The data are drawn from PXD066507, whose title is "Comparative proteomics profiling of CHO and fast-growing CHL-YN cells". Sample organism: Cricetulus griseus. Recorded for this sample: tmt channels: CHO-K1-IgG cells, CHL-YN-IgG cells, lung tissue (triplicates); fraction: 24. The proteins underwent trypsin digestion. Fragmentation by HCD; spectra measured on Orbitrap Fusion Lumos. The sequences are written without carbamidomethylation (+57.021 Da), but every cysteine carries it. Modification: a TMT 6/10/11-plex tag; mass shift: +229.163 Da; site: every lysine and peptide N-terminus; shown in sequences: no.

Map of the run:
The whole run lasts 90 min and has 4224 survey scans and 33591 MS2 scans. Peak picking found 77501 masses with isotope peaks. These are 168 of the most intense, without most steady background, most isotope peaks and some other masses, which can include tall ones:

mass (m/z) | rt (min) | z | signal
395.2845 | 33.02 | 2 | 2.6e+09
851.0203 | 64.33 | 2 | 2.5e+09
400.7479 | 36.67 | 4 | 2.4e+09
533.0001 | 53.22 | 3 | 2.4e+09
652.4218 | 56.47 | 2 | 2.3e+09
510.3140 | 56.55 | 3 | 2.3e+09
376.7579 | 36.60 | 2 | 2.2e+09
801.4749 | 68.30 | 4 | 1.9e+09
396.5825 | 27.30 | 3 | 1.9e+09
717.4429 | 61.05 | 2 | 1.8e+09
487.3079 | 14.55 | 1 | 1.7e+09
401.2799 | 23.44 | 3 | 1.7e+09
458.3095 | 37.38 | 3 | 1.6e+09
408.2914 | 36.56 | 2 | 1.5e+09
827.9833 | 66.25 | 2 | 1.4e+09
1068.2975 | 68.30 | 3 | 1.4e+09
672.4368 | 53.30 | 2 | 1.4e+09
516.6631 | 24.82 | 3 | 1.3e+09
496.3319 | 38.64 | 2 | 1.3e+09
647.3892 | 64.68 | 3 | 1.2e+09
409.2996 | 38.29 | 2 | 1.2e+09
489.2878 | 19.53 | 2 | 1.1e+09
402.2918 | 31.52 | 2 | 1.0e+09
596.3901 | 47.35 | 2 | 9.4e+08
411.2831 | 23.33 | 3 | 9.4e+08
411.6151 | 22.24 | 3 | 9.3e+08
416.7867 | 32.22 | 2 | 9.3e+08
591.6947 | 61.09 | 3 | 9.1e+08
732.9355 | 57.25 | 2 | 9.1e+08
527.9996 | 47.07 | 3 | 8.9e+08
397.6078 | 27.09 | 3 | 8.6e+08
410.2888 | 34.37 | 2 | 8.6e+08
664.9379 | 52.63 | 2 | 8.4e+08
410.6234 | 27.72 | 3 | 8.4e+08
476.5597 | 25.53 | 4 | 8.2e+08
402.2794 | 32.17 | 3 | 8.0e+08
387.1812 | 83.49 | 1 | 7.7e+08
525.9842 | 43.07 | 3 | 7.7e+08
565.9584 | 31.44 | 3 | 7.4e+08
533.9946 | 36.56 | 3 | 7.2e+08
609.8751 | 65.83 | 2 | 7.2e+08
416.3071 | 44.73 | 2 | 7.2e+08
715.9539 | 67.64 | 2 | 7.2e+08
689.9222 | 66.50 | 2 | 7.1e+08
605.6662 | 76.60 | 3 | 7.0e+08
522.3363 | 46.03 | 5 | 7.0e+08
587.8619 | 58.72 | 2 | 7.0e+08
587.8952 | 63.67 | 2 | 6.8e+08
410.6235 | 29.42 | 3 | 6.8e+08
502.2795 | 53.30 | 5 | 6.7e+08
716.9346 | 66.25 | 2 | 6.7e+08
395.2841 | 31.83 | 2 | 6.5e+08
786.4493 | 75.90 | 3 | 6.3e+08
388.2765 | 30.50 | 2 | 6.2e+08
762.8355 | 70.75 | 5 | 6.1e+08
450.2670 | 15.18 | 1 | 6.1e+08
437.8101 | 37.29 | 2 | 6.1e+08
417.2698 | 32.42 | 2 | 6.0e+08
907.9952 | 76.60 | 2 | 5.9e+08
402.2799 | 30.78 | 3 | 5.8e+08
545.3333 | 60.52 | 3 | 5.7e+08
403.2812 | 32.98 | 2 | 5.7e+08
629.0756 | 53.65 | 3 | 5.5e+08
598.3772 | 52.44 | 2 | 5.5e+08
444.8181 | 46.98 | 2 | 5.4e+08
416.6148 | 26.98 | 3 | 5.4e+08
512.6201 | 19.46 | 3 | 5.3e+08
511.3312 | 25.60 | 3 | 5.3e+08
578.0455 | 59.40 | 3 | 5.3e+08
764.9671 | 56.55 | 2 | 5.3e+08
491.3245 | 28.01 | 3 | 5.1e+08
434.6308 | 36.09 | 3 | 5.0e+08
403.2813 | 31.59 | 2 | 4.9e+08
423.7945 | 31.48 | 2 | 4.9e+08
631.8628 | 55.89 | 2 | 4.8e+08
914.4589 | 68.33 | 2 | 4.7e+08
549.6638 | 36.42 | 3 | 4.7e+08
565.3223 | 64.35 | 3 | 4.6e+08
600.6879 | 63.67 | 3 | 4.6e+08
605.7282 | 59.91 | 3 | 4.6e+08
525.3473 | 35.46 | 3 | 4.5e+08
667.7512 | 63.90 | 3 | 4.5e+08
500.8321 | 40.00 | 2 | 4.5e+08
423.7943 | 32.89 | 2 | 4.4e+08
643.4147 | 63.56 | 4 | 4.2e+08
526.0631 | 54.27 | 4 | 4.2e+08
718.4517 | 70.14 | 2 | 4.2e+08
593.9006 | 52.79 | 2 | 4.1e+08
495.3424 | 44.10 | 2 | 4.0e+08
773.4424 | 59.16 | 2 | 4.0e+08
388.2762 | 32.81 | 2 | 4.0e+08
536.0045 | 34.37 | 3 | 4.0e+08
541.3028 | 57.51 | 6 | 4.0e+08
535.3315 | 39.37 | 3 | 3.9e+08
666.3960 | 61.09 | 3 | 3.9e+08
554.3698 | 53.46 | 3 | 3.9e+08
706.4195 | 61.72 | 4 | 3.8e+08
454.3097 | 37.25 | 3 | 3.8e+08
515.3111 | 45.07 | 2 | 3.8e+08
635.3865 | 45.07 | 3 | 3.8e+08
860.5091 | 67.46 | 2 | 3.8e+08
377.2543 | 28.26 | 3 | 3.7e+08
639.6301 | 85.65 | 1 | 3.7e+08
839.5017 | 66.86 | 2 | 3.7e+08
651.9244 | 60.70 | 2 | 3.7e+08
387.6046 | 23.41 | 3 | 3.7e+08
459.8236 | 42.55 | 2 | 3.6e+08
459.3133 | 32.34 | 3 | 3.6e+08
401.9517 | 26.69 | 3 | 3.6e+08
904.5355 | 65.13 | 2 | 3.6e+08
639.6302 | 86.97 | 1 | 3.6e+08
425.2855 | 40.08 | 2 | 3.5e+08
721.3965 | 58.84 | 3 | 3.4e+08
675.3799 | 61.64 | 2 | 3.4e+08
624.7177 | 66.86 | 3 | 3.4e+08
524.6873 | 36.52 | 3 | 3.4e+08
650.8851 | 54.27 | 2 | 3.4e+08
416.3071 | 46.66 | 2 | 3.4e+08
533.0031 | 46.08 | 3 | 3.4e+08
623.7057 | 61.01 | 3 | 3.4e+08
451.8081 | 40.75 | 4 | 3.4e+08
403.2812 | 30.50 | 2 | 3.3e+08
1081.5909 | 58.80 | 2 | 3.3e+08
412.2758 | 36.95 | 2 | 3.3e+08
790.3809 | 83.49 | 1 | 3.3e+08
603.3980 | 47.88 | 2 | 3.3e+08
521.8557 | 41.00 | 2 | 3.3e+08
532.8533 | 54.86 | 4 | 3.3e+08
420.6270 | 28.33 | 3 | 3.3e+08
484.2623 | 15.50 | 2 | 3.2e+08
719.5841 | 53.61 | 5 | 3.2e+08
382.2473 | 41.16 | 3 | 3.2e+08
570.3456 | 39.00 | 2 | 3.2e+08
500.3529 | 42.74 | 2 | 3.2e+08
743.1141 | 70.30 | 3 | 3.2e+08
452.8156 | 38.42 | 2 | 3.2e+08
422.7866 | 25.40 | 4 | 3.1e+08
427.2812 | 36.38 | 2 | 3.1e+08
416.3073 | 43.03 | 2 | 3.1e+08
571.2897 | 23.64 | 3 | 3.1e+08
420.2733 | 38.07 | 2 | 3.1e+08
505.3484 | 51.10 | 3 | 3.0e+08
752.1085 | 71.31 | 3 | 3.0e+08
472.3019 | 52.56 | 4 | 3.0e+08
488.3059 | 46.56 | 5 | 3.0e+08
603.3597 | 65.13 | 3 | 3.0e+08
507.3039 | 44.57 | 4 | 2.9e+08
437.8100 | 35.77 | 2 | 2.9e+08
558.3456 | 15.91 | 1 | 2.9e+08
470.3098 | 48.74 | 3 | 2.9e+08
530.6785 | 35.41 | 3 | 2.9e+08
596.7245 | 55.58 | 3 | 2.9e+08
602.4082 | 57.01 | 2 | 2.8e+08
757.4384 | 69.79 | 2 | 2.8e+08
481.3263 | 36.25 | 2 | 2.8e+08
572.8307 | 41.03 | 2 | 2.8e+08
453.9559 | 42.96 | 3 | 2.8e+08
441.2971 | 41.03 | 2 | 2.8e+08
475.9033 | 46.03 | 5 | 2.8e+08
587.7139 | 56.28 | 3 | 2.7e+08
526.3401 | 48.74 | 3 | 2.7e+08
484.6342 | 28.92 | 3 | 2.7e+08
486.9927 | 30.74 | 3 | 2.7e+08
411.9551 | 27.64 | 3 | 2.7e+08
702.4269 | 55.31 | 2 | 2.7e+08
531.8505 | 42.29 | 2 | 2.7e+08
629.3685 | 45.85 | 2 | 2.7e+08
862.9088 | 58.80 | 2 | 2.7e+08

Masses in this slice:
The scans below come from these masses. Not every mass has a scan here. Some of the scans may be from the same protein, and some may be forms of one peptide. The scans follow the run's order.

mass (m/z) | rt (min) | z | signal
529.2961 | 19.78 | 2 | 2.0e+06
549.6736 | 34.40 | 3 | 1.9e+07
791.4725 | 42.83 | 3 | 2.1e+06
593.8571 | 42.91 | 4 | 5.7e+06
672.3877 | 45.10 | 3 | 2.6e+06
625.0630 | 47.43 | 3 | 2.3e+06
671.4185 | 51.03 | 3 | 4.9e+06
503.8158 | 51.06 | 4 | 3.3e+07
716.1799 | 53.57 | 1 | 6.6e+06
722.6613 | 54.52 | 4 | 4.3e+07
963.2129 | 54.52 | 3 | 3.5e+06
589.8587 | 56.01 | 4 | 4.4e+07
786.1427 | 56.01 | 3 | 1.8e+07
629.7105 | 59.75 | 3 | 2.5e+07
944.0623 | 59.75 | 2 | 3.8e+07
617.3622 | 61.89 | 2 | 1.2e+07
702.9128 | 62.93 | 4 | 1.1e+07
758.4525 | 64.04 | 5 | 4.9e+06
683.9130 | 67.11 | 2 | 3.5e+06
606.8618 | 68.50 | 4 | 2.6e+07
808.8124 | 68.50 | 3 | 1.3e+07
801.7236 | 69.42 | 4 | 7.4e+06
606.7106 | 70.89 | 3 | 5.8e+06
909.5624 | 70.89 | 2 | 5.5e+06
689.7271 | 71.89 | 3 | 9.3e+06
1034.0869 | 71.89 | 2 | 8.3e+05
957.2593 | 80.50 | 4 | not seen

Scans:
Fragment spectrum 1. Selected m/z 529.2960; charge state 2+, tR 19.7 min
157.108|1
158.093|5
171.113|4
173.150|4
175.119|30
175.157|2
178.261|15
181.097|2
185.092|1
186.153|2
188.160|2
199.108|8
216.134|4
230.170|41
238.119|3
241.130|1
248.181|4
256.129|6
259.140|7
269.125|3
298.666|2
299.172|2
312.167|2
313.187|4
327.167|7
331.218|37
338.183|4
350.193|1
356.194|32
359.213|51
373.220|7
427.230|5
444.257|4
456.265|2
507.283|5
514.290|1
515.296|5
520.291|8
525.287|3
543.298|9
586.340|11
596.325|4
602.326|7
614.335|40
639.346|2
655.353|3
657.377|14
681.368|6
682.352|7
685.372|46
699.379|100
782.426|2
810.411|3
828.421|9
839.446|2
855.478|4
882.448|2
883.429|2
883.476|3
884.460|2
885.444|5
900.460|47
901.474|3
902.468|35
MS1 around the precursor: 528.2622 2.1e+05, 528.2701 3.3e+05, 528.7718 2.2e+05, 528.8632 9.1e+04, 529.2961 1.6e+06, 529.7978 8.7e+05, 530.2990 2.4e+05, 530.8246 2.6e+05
Peaks accounted for: y1 (175.119), y3 (373.220), y4 (444.257), y5 (515.296), y6 (602.326), y7 (699.379), y7++ (350.193), b1 (359.213), b2 (456.265), b3 (543.298), b4 (614.335), b5 (685.372), b6 (782.426), b7 (883.476), y1-H2O (157.108), y1-NH3 (158.093), y2-NH3 (259.140), y3-NH3 (356.194), y4-NH3 (427.230), y7-H2O (681.368), y7-NH3 (682.352), b3-H2O (525.287), b4-H2O (596.325), a1 (331.218), a4 (586.340), a5 (657.377), a7 (855.478), parent-H2O++ (520.291), internal-PT-CO (171.113), internal-PT-H2O (181.097), internal-PS (185.092), internal-PT (199.108), internal-PSA-H2O (238.119), internal-PSA (256.129), internal-PSAA (327.167), whole tag (230.170)
Peptide: EPSAAPTR
How sure: 99%
From: Adenylosuccinate synthetase (H671_5g14819, A0A061HZ00)

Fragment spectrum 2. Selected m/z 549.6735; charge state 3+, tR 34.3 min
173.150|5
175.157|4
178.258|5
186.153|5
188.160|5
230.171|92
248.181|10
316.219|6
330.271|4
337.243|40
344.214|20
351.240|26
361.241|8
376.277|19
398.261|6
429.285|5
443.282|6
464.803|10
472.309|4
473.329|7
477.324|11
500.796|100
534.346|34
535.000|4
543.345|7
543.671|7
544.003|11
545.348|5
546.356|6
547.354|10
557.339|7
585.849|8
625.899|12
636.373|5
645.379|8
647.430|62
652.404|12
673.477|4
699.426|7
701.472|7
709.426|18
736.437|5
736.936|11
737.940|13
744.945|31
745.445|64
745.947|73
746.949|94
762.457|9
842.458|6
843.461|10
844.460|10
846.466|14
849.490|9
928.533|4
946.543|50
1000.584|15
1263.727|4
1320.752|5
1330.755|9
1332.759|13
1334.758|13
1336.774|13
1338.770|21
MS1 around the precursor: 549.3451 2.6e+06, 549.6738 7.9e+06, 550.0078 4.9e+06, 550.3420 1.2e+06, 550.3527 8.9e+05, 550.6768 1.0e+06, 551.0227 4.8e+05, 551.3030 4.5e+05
Peaks accounted for: y1 (376.277), y2 (477.324), y3 (534.346), y4 (647.430), y5 (762.457), y6 (849.490), y7 (946.543), y8++ (652.404), b1 (344.214), b2 (701.472), b2++ (351.240), b4++ (443.282), b5 (1000.584), b5++ (500.796), b6++ (557.339), b7++ (585.849), b8++ (636.373), y7-H2O (928.533), a1 (316.219), a2 (673.477), parent-H2O+++ (543.671), parent-NH3+++ (544.003), whole tag (230.171)
Peptide: NKPSDLGTK
How sure: 99%
From: Stress-induced-phosphoprotein 1 (STIP1, O54981)

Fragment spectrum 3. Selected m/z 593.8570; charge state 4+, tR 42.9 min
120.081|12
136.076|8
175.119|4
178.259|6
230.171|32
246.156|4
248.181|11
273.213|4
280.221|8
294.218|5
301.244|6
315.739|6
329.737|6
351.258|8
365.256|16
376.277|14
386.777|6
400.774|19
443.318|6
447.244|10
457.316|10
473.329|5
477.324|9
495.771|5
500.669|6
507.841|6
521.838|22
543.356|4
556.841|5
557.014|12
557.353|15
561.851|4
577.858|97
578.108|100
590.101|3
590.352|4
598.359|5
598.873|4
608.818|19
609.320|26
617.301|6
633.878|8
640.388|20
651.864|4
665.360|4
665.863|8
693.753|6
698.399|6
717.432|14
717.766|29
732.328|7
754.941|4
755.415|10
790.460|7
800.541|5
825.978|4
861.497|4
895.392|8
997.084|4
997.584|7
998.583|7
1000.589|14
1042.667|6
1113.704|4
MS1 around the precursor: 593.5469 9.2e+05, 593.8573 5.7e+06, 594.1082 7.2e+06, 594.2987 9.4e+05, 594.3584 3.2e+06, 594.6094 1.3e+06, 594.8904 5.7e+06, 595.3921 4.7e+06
Peaks accounted for: y1 (376.277), y2 (477.324), y3 (640.388), y4 (755.415), y5++ (556.841), b1++ (294.218), b2++ (329.737), b3++ (365.256), b4 (800.541), b4++ (400.774), b5++ (457.316), b6 (1042.667), b6++ (521.838), b7 (1113.704), b7++ (557.353), parent-CH4SO++++ (577.858), immonium Y (136.076), whole tag (230.171), parent-CH4SO++++ M+1 (578.108)
Peptide: KAAALEAM(+15.99)KDYTK
How sure: 99%
From: Stress-induced-phosphoprotein 1 (STIP1, O54981)

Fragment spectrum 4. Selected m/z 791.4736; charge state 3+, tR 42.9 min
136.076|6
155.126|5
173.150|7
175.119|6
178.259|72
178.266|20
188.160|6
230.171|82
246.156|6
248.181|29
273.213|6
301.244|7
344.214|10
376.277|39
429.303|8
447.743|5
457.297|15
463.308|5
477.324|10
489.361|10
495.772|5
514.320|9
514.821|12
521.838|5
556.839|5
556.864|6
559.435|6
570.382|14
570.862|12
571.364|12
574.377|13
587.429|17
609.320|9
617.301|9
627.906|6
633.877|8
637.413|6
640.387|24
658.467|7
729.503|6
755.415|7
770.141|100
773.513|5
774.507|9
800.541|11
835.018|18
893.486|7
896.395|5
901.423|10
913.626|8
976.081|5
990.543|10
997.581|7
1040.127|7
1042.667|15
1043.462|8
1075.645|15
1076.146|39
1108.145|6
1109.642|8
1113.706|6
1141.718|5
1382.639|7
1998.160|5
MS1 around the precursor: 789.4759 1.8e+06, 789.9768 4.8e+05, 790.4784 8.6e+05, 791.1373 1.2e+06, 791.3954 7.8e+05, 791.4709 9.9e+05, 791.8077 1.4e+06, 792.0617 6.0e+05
The same neutral mass as scan 3, at another charge and at about the same time. Shared peaks include that scan's b6, b6++, b7, y1, y2, y3, y4 and y5++.
Peaks accounted for: y1 (376.277), y2 (477.324), y3 (640.387), y4 (755.415), y5++ (556.839), b1 (587.429), b2 (658.467), b3 (729.503), b4 (800.541), b5 (913.626), b6 (1042.667), b6++ (521.838), b7 (1113.706), a1 (559.435), parent-CH4SO+++ (770.141), immonium Y (136.076), whole tag (230.171)
Peptide: KAAALEAM(+15.99)KDYTK
How sure: 99%
From: Stress-induced-phosphoprotein 1 (STIP1, O54981)

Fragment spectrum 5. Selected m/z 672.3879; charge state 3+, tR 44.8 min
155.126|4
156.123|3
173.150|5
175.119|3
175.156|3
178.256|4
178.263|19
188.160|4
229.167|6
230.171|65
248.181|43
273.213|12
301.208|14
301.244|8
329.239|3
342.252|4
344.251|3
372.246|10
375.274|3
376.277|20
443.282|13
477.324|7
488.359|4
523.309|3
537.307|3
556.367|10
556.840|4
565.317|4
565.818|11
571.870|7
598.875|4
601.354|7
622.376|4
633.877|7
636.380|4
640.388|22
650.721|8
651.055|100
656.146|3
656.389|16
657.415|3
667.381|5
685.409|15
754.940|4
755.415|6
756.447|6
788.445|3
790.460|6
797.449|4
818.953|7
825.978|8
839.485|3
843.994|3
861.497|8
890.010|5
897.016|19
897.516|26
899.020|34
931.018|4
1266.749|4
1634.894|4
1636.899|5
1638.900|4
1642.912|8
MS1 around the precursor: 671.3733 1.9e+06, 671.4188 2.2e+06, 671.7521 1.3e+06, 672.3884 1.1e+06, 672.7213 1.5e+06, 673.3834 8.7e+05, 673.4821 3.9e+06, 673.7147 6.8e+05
Against scan 3, the neutral mass is about 357.26 Da lighter. Recurring here: that scan's y1, y2, y3, y4 and y5++. Shifted by that mass: that scan's b4 to 443.282 (b3 here), b6 to 685.409 (b5 here), b7 to 756.447 (b6 here).
Peaks accounted for: y1 (376.277), y2 (477.324), y3 (640.388), y4 (755.415), y5++ (556.840), b1 (301.208), b2 (372.246), b3 (443.282), b4 (556.367), b5 (685.409), b6 (756.447), y3-H2O (622.376), y7-CH4SO (1266.749), b7-CH4SO (839.485), a1 (273.213), a2 (344.251), a5 (657.415), parent-CH4SO+++ (651.055), whole tag (230.171)
Peptide: AAALEAM(+15.99)KDYTK
How sure: 99%
From: Stress-induced-phosphoprotein 1 (STIP1, O54981)

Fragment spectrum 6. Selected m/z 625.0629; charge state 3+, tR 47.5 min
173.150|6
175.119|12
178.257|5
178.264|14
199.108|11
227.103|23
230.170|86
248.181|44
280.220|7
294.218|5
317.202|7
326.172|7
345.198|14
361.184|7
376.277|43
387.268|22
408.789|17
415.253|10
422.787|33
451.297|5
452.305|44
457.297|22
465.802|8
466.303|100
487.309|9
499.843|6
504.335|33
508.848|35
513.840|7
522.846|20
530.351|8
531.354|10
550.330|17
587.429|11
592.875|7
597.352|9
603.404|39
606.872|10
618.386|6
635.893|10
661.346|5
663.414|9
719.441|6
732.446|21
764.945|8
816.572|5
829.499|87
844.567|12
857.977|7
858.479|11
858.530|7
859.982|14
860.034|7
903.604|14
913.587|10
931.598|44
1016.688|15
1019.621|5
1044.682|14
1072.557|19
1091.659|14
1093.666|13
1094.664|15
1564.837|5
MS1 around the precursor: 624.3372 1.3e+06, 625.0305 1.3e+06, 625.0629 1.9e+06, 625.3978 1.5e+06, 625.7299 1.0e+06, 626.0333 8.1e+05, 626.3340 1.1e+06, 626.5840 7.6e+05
Peaks accounted for: y1 (376.277), y2 (504.335), y3 (603.404), y4 (732.446), y5 (829.499), y5++ (415.253), b1 (587.429), b1++ (294.218), b3++ (387.268), b4 (844.567), b4++ (422.787), b5 (931.598), b5++ (466.303), b6 (1044.682), b6++ (522.846), b8++ (635.893), y2-NH3 (487.309), b5-H2O (913.587), b5-H2O++ (457.297), b6-H2O++ (513.840), a4 (816.572), a5 (903.604), a6 (1016.688), internal-PE-CO (199.108), internal-PE (227.103), internal-PEV (326.172), whole tag (230.170)
Peptide: KVSASIPEVQK
How sure: 99%
From: Adenylosuccinate synthetase (H671_5g14819, A0A061HZ00)

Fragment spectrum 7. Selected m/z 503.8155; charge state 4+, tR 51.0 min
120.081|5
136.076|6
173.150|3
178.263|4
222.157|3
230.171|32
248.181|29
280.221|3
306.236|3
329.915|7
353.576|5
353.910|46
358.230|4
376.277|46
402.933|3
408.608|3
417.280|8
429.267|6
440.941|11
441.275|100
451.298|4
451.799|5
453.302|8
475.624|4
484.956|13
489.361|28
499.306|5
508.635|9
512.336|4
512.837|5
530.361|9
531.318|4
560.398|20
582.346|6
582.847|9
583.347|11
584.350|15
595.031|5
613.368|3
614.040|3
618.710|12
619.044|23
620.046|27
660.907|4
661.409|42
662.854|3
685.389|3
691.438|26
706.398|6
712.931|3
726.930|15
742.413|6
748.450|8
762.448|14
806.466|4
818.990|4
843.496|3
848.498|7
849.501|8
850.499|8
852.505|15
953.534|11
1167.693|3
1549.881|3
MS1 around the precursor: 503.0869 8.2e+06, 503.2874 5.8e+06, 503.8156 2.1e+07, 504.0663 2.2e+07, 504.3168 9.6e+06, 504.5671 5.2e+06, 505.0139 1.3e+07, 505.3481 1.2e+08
Peaks accounted for: y1 (376.277), y2 (489.361), y3 (560.398), y4 (691.438), y5 (806.466), y6 (953.534), b3++ (530.361), b3+++ (353.910), b4+++ (402.933), b5++ (661.409), b5+++ (441.275), b6++ (726.930), b6+++ (484.956), b7++ (762.448), b7+++ (508.635), b8++ (818.990), immonium F (120.081), whole tag (230.171)
Peptide: KKDFDMALK
How sure: 99%
From: Stress-induced-phosphoprotein 1 (STIP1, O54981)

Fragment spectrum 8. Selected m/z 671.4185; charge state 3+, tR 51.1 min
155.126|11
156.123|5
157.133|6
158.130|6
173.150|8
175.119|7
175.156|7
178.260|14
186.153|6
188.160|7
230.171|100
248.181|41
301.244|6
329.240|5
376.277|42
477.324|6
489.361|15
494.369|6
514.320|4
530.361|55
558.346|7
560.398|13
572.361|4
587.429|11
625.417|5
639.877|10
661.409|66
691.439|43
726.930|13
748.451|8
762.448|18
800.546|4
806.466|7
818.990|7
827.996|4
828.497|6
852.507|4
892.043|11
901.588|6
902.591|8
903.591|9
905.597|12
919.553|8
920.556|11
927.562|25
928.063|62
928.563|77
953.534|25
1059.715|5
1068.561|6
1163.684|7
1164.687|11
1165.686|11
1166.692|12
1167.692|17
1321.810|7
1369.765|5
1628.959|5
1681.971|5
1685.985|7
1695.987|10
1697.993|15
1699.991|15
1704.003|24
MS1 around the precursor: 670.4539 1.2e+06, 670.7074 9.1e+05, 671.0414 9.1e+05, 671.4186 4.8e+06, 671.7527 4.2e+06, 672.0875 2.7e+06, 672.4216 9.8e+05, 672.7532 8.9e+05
Same neutral mass as scan 7, at another charge and at about the same time. Shared peaks include scan 7's b7++, b8++, y1, y2, y3, y4, y5 and y6.
Peaks accounted for: y1 (376.277), y2 (489.361), y3 (560.398), y4 (691.439), y5 (806.466), y6 (953.534), y7 (1068.561), b1 (587.429), b3 (1059.715), b3++ (530.361), b5 (1321.810), b5++ (661.409), b6++ (726.930), b7++ (762.448), b8++ (818.990), whole tag (230.171)
Peptide: KKDFDMALK
How sure: 99%
From: Stress-induced-phosphoprotein 1 (STIP1, O54981)

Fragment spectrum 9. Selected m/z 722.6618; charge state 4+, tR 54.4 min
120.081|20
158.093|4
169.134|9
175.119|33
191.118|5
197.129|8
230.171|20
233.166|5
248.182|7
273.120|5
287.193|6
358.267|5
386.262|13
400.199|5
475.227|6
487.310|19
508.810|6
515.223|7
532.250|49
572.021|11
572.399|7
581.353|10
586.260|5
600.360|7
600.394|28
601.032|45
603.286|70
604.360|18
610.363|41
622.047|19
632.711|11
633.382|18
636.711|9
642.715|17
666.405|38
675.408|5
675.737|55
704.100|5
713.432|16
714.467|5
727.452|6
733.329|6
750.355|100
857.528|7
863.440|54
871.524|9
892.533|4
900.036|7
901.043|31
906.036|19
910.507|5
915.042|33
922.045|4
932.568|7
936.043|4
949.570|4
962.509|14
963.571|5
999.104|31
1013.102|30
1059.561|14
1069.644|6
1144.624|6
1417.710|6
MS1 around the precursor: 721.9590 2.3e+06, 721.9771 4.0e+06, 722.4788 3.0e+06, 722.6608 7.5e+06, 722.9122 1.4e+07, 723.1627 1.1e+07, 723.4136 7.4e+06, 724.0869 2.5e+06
Peaks accounted for: y1 (175.119), y4 (475.227), y5 (532.250), y6 (603.286), y7 (750.355), y8 (863.440), y9 (962.509), y10 (1059.561), y14 (1417.710), y19++ (1144.624), b1 (287.193), b2 (386.262), b3 (487.310), b4 (600.394), b7++ (508.810), b12++ (871.524), b12+++ (581.353), b13++ (915.042), b13+++ (610.363), b14++ (963.571), b14+++ (642.715), b15++ (1013.102), b15+++ (675.737), b16++ (1069.644), b16+++ (713.432), y1-NH3 (158.093), y2-NH3 (273.120), y3-H2O (400.199), y5-NH3 (515.223), y6-NH3 (586.260), y7-NH3 (733.329), b9-NH3++ (727.452), b13-H2O++ (906.036), a2 (358.267), a4 (572.399), internal-PV-CO (169.134), internal-PV (197.129), immonium F (120.081), whole tag (230.171)
Peptide: GVTIPYRPKPSSSPVIFAGGQDR
How sure: 99%
From: Poly(RC)-binding protein 2 isoform X1 (Pcbp2, A0A9J7GRG9)

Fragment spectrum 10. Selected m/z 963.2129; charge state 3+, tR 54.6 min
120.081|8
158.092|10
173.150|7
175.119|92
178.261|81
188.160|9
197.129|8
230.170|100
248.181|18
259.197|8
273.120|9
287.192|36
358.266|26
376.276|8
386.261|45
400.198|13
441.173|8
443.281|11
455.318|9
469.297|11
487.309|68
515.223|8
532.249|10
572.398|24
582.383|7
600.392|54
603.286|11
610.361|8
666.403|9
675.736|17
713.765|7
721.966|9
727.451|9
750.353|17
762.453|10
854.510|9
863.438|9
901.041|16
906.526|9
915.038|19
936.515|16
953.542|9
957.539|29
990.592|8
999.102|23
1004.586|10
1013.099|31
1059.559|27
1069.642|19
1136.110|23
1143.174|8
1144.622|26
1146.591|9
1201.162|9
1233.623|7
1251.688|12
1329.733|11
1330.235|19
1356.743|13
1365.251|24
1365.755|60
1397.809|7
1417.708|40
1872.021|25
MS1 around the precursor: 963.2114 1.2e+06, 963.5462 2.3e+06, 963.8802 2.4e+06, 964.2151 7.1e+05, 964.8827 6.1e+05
The same neutral mass as scan 9, at another charge and at about the same time. Shared peaks include scan 9's y1, y5, y6, y7, y8, y10, y14 and y19++.
Peaks accounted for: y1 (175.119), y5 (532.249), y6 (603.286), y7 (750.353), y8 (863.438), y10 (1059.559), y11 (1146.591), y12 (1233.623), y14 (1417.708), y16 (1872.021), y16++ (936.515), y19++ (1144.622), y20++ (1201.162), y21++ (1251.688), b1 (287.192), b2 (386.261), b3 (487.309), b4 (600.392), b13++ (915.038), b15++ (1013.099), b16++ (1069.642), b17++ (1143.174), y1-NH3 (158.092), y2-NH3 (273.120), y3-H2O (400.198), y5-NH3 (515.223), y19-NH3++ (1136.110), b3-H2O (469.297), b4-H2O (582.383), b9-NH3++ (727.451), b13-NH3++ (906.526), b15-NH3++ (1004.586), a1 (259.197), a2 (358.266), a4 (572.398), parent-NH3+++ (957.539), internal-PV (197.129), internal-PK (455.318), immonium F (120.081), whole tag (230.170)
Peptide: GVTIPYRPKPSSSPVIFAGGQDR
How sure: 99%
From: Poly(RC)-binding protein 2 isoform X1 (Pcbp2, A0A9J7GRG9)

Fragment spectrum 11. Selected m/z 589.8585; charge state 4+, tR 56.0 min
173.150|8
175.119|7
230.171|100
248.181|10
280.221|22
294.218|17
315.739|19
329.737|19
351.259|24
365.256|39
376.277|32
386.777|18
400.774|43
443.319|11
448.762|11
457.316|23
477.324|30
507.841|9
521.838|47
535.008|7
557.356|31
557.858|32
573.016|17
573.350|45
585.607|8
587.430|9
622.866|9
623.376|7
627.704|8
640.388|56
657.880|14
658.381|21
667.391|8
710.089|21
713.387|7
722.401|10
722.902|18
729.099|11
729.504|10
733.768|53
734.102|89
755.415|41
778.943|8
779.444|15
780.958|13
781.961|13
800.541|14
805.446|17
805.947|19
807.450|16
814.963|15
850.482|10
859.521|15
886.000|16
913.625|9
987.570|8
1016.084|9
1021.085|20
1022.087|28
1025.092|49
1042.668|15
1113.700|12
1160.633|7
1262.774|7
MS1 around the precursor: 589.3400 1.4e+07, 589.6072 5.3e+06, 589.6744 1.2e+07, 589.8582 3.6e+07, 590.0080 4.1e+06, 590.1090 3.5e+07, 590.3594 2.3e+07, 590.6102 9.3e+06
Relative to scan 3, this peptide measures about 15.99 Da lighter. Recurring here: that scan's b6, b6++, b7, b7++, y1, y2, y3 and y4.
Peaks accounted for: y1 (376.277), y2 (477.324), y3 (640.388), y4 (755.415), y7++ (657.880), y8++ (722.401), y9++ (778.943), b1 (587.430), b1++ (294.218), b2++ (329.737), b3 (729.504), b3++ (365.256), b4 (800.541), b4++ (400.774), b5 (913.625), b5++ (457.316), b6 (1042.668), b6++ (521.838), b7 (1113.700), b7++ (557.356), b10+++ (573.016), y10-NH3++ (805.947), parent-NH3++++ (585.607), whole tag (230.171), b7++ M+1 (557.858), y7++ M+1 (658.381)
Peptide: KAAALEAMKDYTK
How sure: 99%
From: Stress-induced-phosphoprotein 1 (STIP1, O54981)

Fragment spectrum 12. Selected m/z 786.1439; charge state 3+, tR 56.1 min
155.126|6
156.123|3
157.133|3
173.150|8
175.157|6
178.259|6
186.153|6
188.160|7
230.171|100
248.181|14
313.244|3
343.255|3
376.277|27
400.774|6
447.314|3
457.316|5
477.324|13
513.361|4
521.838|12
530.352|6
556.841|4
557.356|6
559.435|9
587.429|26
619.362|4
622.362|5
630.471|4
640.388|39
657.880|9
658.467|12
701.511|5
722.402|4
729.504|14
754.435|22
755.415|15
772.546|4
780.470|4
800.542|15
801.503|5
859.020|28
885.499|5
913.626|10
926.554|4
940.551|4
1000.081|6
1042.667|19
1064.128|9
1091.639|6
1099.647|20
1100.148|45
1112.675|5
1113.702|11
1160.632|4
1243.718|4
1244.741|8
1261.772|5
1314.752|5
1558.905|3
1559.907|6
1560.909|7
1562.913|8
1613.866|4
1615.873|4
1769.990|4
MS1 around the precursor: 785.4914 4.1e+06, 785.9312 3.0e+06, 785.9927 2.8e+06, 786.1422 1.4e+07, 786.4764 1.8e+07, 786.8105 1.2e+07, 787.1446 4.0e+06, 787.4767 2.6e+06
Same neutral mass as scan 11, at another charge and at about the same time. The peaks in common include scan 11's b7, b7++, y1, y2, y3, y4, y7++ and y8++.
Peaks accounted for: y1 (376.277), y2 (477.324), y3 (640.388), y4 (755.415), y5 (1112.675), y5++ (556.841), y6 (1243.718), y6++ (622.362), y7 (1314.752), y7++ (657.880), y8++ (722.402), y12 (1769.990), y12++ (885.499), b1 (587.429), b2 (658.467), b3 (729.504), b4 (800.542), b4++ (400.774), b5 (913.626), b5++ (457.316), b6 (1042.667), b6++ (521.838), b7 (1113.702), b7++ (557.356), b8 (1244.741), b9++ (801.503), b10++ (859.020), b11++ (940.551), a1 (559.435), a2 (630.471), a3 (701.511), a4 (772.546), parent-NH3+++ (780.470), whole tag (230.171)
Peptide: KAAALEAMKDYTK
How sure: 99%
From: Stress-induced-phosphoprotein 1 (STIP1, O54981)

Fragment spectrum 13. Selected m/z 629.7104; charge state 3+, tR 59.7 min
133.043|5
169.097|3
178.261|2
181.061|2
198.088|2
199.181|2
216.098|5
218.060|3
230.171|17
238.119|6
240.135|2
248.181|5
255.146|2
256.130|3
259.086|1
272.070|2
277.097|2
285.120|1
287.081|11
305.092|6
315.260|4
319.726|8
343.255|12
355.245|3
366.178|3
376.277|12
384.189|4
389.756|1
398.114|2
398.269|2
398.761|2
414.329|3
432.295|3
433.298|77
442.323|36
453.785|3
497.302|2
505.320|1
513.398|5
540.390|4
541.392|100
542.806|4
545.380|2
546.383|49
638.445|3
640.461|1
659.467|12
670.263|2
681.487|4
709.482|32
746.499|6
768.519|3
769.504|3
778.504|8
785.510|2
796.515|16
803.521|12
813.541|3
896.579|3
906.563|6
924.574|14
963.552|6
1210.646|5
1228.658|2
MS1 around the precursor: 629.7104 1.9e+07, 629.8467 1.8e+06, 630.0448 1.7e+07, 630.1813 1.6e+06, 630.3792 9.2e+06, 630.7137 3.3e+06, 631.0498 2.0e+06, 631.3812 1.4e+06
Peaks accounted for: y1 (376.277), y2 (433.298), y3 (546.383), y4 (659.467), y5 (746.499), y6 (803.521), y7 (963.552), b1 (343.255), b2 (442.323), b3 (541.392), b4 (638.445), b5 (709.482), b6 (796.515), b7 (924.574), b10 (1228.658), y6-H2O (785.510), b6-H2O (778.504), b7-H2O (906.563), b10-H2O (1210.646), a1 (315.260), a2 (414.329), a3 (513.398), a5 (681.487), a6 (768.519), a7 (896.579), internal-PA (169.097), internal-SQ-H2O (198.088), internal-SQ (216.098), internal-CG (218.060), internal-PAS-H2O (238.119), internal-PAS (256.130), internal-CGS-H2O (287.081), internal-CGS (305.092), internal-PASQ (384.189), immonium C(cam) (133.043), whole tag (230.171)
Peptide: LVVPASQCGSLIGK
How sure: 99%
From: Poly(RC)-binding protein 2 isoform X1 (Pcbp2, A0A9J7GRG9)

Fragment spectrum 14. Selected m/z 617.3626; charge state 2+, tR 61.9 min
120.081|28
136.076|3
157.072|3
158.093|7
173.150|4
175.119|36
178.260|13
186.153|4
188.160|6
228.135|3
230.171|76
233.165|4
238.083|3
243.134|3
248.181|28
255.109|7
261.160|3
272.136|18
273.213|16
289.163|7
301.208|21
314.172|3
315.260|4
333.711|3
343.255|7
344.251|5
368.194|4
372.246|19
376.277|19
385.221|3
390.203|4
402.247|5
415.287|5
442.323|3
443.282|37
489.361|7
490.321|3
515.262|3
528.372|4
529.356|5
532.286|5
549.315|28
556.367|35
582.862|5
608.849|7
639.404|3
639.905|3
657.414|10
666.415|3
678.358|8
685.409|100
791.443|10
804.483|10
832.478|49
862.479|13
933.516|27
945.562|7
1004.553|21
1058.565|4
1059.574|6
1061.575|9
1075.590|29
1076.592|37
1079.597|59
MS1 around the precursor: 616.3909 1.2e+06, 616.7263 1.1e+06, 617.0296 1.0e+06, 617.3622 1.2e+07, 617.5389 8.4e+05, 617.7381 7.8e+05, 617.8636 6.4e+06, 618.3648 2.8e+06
Peaks accounted for: y1 (175.119), y2 (289.163), y3 (402.247), y4 (549.315), y5 (678.358), y6 (791.443), y7 (862.479), y8 (933.516), b1 (301.208), b2 (372.246), b3 (443.282), b4 (556.367), b5 (685.409), b6 (832.478), b7 (945.562), y1-NH3 (158.093), y2-NH3 (272.136), y3-NH3 (385.221), y4-NH3 (532.286), a1 (273.213), a2 (344.251), a3 (415.287), a4 (528.372), a5 (657.414), a6 (804.483), parent-NH3++ (608.849), internal-LN (228.135), internal-FL-CO (233.165), internal-LE (243.134), internal-FL (261.160), internal-ALE (314.172), internal-LEF (390.203), immonium F (120.081), whole tag (230.171)
Peptide: AAALEFLNR
How sure: 99%
From: Stress-induced-phosphoprotein 1 (STIP1, O54981)

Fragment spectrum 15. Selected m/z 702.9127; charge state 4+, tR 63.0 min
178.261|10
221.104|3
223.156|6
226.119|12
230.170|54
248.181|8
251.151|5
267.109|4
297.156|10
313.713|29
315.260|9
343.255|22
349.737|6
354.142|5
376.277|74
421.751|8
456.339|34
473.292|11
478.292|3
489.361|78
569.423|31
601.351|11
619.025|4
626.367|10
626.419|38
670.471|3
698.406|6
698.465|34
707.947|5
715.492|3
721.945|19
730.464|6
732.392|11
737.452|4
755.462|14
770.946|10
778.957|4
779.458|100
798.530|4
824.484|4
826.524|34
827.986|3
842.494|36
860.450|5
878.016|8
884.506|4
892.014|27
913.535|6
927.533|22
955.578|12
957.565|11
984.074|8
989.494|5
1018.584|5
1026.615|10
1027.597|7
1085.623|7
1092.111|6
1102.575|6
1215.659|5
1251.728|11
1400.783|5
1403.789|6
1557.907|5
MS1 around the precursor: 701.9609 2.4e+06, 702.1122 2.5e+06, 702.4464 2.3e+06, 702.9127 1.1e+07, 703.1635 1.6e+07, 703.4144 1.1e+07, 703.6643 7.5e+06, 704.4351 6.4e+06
Peaks accounted for: y1 (376.277), y2 (489.361), y3 (626.419), y3++ (313.713), y4 (755.462), y5 (842.494), y5++ (421.751), y6 (955.578), y6++ (478.292), y7 (1026.615), y9 (1251.728), y9++ (626.367), b1 (343.255), b2 (456.339), b3 (569.423), b4 (698.465), b5 (826.524), b6 (957.565), b7 (1085.623), b8++ (721.945), b9 (1557.907), b9++ (779.458), b10++ (827.986), b11++ (892.014), b12++ (927.533), b13++ (984.074), b14++ (1027.597), b15++ (1092.111), y4-H2O (737.452), y5-H2O (824.484), b9-NH3++ (770.946), b14-H2O++ (1018.584), a1 (315.260), a4 (670.471), a5 (798.530), parent-H2O++++ (698.406), internal-HL-CO (223.156), internal-PQ (226.119), internal-HL (251.151), internal-EH (267.109), internal-PQA (297.156), internal-SEH (354.142), internal-KD (473.292), internal-QKD (601.351), internal-MQKD (732.392), whole tag (230.170)
Peptide: LILEQMQKDPQALSEHLK
How sure: 99%
From: Stress-induced-phosphoprotein 1 (STIP1, O54981)

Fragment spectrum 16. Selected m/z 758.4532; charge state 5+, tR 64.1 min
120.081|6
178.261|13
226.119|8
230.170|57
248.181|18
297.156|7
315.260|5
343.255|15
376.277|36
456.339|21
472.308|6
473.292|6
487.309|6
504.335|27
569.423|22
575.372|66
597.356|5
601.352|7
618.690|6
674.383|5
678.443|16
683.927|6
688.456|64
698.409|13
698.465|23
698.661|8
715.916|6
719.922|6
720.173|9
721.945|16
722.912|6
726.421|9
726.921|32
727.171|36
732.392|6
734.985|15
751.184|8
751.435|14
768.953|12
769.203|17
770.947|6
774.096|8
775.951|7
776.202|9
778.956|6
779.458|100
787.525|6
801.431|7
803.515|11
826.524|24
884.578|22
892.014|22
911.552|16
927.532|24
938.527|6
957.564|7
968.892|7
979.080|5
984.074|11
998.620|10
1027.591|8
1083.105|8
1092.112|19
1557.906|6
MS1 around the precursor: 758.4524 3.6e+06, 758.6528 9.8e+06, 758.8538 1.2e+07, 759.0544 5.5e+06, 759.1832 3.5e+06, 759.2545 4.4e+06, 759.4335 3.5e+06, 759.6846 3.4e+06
Compared with scan 15, the neutral mass is about 979.61 Da heavier. Recurring here: that scan's b9, b9++, b11++, b12++, b13++, b14++, b15++ and y1. Shifted by that mass, divided by the ion's charge: scan 15's y3++ to 803.515 (y10++ here), y5++ to 911.552 (y12++ here).
Peaks accounted for: y1 (376.277), y2 (504.335), y3 (575.372), y4 (688.456), y5 (787.525), y6 (884.578), y7 (998.620), y8++ (678.443), y9++ (734.985), y10++ (803.515), y12++ (911.552), b1 (343.255), b2 (456.339), b3 (569.423), b4 (698.465), b5 (826.524), b6 (957.564), b8++ (721.945), b9 (1557.906), b9++ (779.458), b11++ (892.014), b12++ (927.532), b13++ (984.074), b14++ (1027.591), b15++ (1092.112), b16+++ (774.096), b19+++ (968.892), y2-NH3 (487.309), b9-NH3++ (770.947), b15-H2O++ (1083.105), a1 (315.260), internal-PQ (226.119), internal-PQA (297.156), internal-KN (472.308), internal-KD (473.292), internal-QKD (601.352), internal-QKDP (698.409), internal-MQKD (732.392), whole tag (230.170)
Peptide: LILEQMQKDPQALSEHLKNPVIAQK
How sure: 99%
From: Stress-induced-phosphoprotein 1 (STIP1, O54981)

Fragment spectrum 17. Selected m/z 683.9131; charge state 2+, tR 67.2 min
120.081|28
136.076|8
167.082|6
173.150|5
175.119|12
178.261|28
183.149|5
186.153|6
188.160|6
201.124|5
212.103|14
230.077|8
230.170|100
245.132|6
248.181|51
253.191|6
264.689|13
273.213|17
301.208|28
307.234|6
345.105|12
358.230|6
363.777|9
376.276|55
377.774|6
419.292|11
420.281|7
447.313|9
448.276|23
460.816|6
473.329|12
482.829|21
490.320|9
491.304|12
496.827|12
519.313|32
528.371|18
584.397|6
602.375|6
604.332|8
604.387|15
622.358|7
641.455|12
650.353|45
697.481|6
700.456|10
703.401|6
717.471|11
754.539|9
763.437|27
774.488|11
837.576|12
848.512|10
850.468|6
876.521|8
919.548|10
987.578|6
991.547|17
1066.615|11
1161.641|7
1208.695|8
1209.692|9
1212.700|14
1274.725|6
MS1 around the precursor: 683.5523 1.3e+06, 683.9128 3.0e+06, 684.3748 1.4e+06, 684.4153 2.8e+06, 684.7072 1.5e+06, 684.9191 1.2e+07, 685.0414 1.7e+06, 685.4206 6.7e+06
Peaks accounted for: y1 (376.276), y2 (491.304), y3 (604.387), y4 (717.471), y5 (848.512), y6 (919.548), y7 (1066.615), b1 (301.208), b2 (448.276), b3 (519.313), b4 (650.353), b5 (763.437), b6 (876.521), b7 (991.547), a1 (273.213), a2 (420.281), a4 (622.358), immonium F (120.081), whole tag (230.170)
Peptide: AFAMIIDK
How sure: 99%
From: Poly(RC)-binding protein 2 isoform X1 (Pcbp2, A0A9J7GRG9)

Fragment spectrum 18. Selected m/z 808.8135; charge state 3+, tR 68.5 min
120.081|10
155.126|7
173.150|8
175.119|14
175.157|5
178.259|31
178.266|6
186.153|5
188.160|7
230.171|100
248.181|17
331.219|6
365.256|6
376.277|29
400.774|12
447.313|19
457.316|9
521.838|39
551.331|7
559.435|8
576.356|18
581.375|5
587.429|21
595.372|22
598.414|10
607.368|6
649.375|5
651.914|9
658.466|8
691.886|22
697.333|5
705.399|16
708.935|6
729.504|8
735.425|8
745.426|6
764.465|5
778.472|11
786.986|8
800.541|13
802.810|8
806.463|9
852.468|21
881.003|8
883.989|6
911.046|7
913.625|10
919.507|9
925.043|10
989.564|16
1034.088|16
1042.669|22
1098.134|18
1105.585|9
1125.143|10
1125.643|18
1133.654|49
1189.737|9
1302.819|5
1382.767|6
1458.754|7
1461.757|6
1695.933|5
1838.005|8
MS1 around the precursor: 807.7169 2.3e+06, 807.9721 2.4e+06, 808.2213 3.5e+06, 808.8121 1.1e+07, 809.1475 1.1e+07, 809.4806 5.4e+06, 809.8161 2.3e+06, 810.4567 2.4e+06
Peaks accounted for: y1 (376.277), y2 (447.313), y3 (576.356), y4 (705.399), y5 (852.468), y9 (1382.767), y9++ (691.886), y12 (1695.933), y13++ (883.989), y14 (1838.005), y14++ (919.507), b1 (587.429), b2 (658.466), b3 (729.504), b3++ (365.256), b4 (800.541), b4++ (400.774), b5 (913.625), b5++ (457.316), b6 (1042.669), b6++ (521.838), b7 (1189.737), b7++ (595.372), b8 (1302.819), b8++ (651.914), b9++ (708.935), b10++ (786.986), b12++ (925.043), b13++ (989.564), y7-NH3 (1105.585), b10-NH3++ (778.472), a1 (559.435), parent-H2O+++ (802.810), immonium F (120.081), whole tag (230.171)
Peptide: KAAALEFLNRFEEAK
How sure: 99%
From: Stress-induced-phosphoprotein 1 (STIP1, O54981)

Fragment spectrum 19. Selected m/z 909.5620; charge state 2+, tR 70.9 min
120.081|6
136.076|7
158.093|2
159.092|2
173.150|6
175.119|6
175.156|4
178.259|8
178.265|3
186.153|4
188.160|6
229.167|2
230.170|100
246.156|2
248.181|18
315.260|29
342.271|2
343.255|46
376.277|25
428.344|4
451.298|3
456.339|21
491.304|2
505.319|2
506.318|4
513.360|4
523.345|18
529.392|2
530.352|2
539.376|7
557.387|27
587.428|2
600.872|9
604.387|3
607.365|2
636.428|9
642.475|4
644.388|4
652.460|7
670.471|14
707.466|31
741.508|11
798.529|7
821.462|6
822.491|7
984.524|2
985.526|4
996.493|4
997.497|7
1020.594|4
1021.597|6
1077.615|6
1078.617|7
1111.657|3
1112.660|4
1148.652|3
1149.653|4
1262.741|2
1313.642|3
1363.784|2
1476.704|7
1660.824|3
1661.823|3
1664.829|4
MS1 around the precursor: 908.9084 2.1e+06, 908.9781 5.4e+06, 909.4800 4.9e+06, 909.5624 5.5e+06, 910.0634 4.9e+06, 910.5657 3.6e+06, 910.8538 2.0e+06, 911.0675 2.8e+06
Peaks accounted for: y1 (376.277), y2 (523.345), y3 (636.428), y4 (707.466), y5 (822.491), y7 (1020.594), y8 (1077.615), y9 (1148.652), b1 (343.255), b2 (456.339), b3 (557.387), b4 (670.471), b5 (741.508), b6 (798.529), b9 (1111.657), y2-NH3 (506.318), b3-H2O (539.376), b4-H2O (652.460), a1 (315.260), a2 (428.344), a3 (529.392), a4 (642.475), immonium F (120.081), whole tag (230.170), y8 M+1 (1078.617), y9 M+1 (1149.653)
Peptide: IITLAGPTDAIFK
How sure: 99%
From: Poly(RC)-binding protein 2 isoform X1 (Pcbp2, A0A9J7GRG9) (or a close relative)
Probable co-eluting peptide: LYTVDYLSNMVGGR, charge 2, m/z 908.98; its peaks: y1 (175.119), b3 (607.365), b5 (821.462), b6 (984.524), y9 (996.493)

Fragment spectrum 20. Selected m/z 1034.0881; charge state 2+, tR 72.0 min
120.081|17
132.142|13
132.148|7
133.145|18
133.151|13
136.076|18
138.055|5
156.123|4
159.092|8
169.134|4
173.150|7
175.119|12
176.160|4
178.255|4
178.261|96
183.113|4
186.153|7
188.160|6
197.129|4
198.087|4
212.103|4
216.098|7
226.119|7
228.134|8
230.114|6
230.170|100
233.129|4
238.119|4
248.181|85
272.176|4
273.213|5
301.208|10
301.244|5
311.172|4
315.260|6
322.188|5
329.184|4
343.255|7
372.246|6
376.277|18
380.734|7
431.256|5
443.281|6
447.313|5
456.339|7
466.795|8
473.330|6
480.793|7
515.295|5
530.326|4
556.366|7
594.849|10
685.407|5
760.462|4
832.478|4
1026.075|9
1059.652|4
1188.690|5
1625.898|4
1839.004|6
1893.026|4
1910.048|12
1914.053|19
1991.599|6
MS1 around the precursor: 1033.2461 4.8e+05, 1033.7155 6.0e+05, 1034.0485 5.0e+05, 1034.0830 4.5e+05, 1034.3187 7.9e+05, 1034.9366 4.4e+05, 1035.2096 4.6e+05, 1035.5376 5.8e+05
Against scan 18, this peptide measures about 357.26 Da lighter. Shared peaks include scan 18's y1 and y2. Shifted by that mass: that scan's b2 to 301.208 (b1 here), b3 to 372.246 (b2 here), b4 to 443.281 (b3 here), b5 to 556.366 (b4 here), b6 to 685.407 (b5 here).
Peaks accounted for: y1 (376.277), y2 (447.313), b1 (301.208), b2 (372.246), b3 (443.281), b4 (556.366), b5 (685.407), b6 (832.478), a1 (273.213), immonium F (120.081), whole tag (230.170)
Peptide: AAALEFLNRFEEAK
How sure: 90%
From: Stress-induced-phosphoprotein 1 (STIP1, O54981)

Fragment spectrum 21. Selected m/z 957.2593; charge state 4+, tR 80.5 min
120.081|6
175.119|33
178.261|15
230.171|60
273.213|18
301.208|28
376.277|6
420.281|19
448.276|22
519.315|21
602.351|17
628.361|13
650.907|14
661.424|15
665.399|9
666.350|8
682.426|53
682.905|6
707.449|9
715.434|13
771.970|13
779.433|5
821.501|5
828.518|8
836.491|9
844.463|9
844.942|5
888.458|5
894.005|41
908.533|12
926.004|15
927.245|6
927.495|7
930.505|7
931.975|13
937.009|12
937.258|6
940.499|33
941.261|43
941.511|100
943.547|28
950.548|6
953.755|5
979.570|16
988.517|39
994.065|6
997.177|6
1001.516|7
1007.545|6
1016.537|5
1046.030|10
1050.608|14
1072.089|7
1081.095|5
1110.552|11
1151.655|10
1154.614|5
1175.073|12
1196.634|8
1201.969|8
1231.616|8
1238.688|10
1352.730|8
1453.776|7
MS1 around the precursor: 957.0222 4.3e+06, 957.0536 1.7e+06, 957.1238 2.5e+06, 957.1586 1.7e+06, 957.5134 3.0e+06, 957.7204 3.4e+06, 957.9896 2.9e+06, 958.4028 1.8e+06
Against scan 17, the neutral mass is about 2459.20 Da heavier. The peaks in common include scan 17's b1, b2 and b3.
Peaks accounted for: y1 (175.119), y6 (682.426), y12++ (628.361), y16++ (844.942), y17++ (888.458), y18++ (931.975), y19++ (988.517), y20++ (1046.030), y21++ (1110.552), y22++ (1175.073), y23++ (1231.616), y24+++ (940.499), y26+++ (1016.537), b1 (301.208), b2 (448.276), b3 (519.315), b4 (666.350), b5 (779.433), b7 (1007.545), b8++ (682.905), b12++ (926.004), y6-NH3 (665.399), y7-NH3 (821.501), y8-NH3 (908.533), y9-NH3 (979.570), y10-NH3 (1050.608), y11-NH3 (1151.655), y12-NH3 (1238.688), y13-NH3 (1352.730), y14-NH3 (1453.776), b4-CH4SO (602.351), b5-CH4SO (715.434), b6-CH4SO (828.518), b7-CH4SO (943.547), a1 (273.213), a2 (420.281), parent-CH4SO++++ (941.261), immonium F (120.081), whole tag (230.171), parent-CH4SO++++ M+1 (941.511)
Peptide: AFAM(+15.99)IIDKLEEDISSSMTNSTAASRPPVTLR
How sure: 99%
From: Poly(RC)-binding protein 2 isoform X1 (Pcbp2, A0A9J7GRG9)

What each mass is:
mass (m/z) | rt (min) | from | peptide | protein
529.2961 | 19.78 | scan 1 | EPSAAPTR | Adenylosuccinate synthetase (A0A061HZ00)
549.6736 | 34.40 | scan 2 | NKPSDLGTK | STIP1
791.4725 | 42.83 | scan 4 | KAAALEAM(+15.99)KDYTK | STIP1
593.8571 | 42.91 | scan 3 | KAAALEAM(+15.99)KDYTK | STIP1
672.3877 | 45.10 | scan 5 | AAALEAM(+15.99)KDYTK | STIP1
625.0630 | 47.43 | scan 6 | KVSASIPEVQK | Adenylosuccinate synthetase (A0A061HZ00)
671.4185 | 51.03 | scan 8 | KKDFDMALK | STIP1
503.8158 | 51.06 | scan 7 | KKDFDMALK | STIP1
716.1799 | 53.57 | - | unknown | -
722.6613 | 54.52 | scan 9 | GVTIPYRPKPSSSPVIFAGGQDR | Pcbp2
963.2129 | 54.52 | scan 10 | GVTIPYRPKPSSSPVIFAGGQDR | Pcbp2
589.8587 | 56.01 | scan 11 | KAAALEAMKDYTK | STIP1
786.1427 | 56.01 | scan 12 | KAAALEAMKDYTK | STIP1
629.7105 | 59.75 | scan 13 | LVVPASQCGSLIGK | Pcbp2
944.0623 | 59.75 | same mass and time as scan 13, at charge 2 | LVVPASQCGSLIGK | Pcbp2
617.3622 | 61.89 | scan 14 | AAALEFLNR | STIP1
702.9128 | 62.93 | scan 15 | LILEQMQKDPQALSEHLK | STIP1
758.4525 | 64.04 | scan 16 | LILEQMQKDPQALSEHLKNPVIAQK | STIP1
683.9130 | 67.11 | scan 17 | AFAMIIDK | Pcbp2
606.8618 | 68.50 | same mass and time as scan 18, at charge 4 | KAAALEFLNRFEEAK | STIP1
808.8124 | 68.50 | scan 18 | KAAALEFLNRFEEAK | STIP1
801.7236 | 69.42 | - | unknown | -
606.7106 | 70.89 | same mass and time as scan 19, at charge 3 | IITLAGPTDAIFK | Pcbp2 (or a close relative)
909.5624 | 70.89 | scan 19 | IITLAGPTDAIFK | Pcbp2 (or a close relative)
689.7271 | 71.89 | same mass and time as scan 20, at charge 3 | AAALEFLNRFEEAK | STIP1
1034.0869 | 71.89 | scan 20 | AAALEFLNRFEEAK | STIP1
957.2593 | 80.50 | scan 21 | AFAM(+15.99)IIDKLEEDISSSMTNSTAASRPPVTLR | Pcbp2

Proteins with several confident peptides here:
- Scans 1 and 6: 2 peptides of Adenylosuccinate synthetase (H671_5g14819, A0A061HZ00). These scans cover residues 365-372 and 601-611 of its 1540 residues.
- Scans 2, 3, 4, 5, 7, 8, 11, 12, 14, 15, 16, 18 and 20: 9 peptides of Stress-induced-phosphoprotein 1 (STIP1, O54981). These scans cover residues 78-92, 161-169, 238-246, 434-446 and 506-530 of its 543 residues.
- Scans 9, 10, 13, 17, 19 and 21: 5 peptides of Poly(RC)-binding protein 2 isoform X1 (Pcbp2, A0A9J7GRG9). These scans cover residues 58-115 and 177-199 of its 471 residues. 1 of the peptides could also come from a close relative.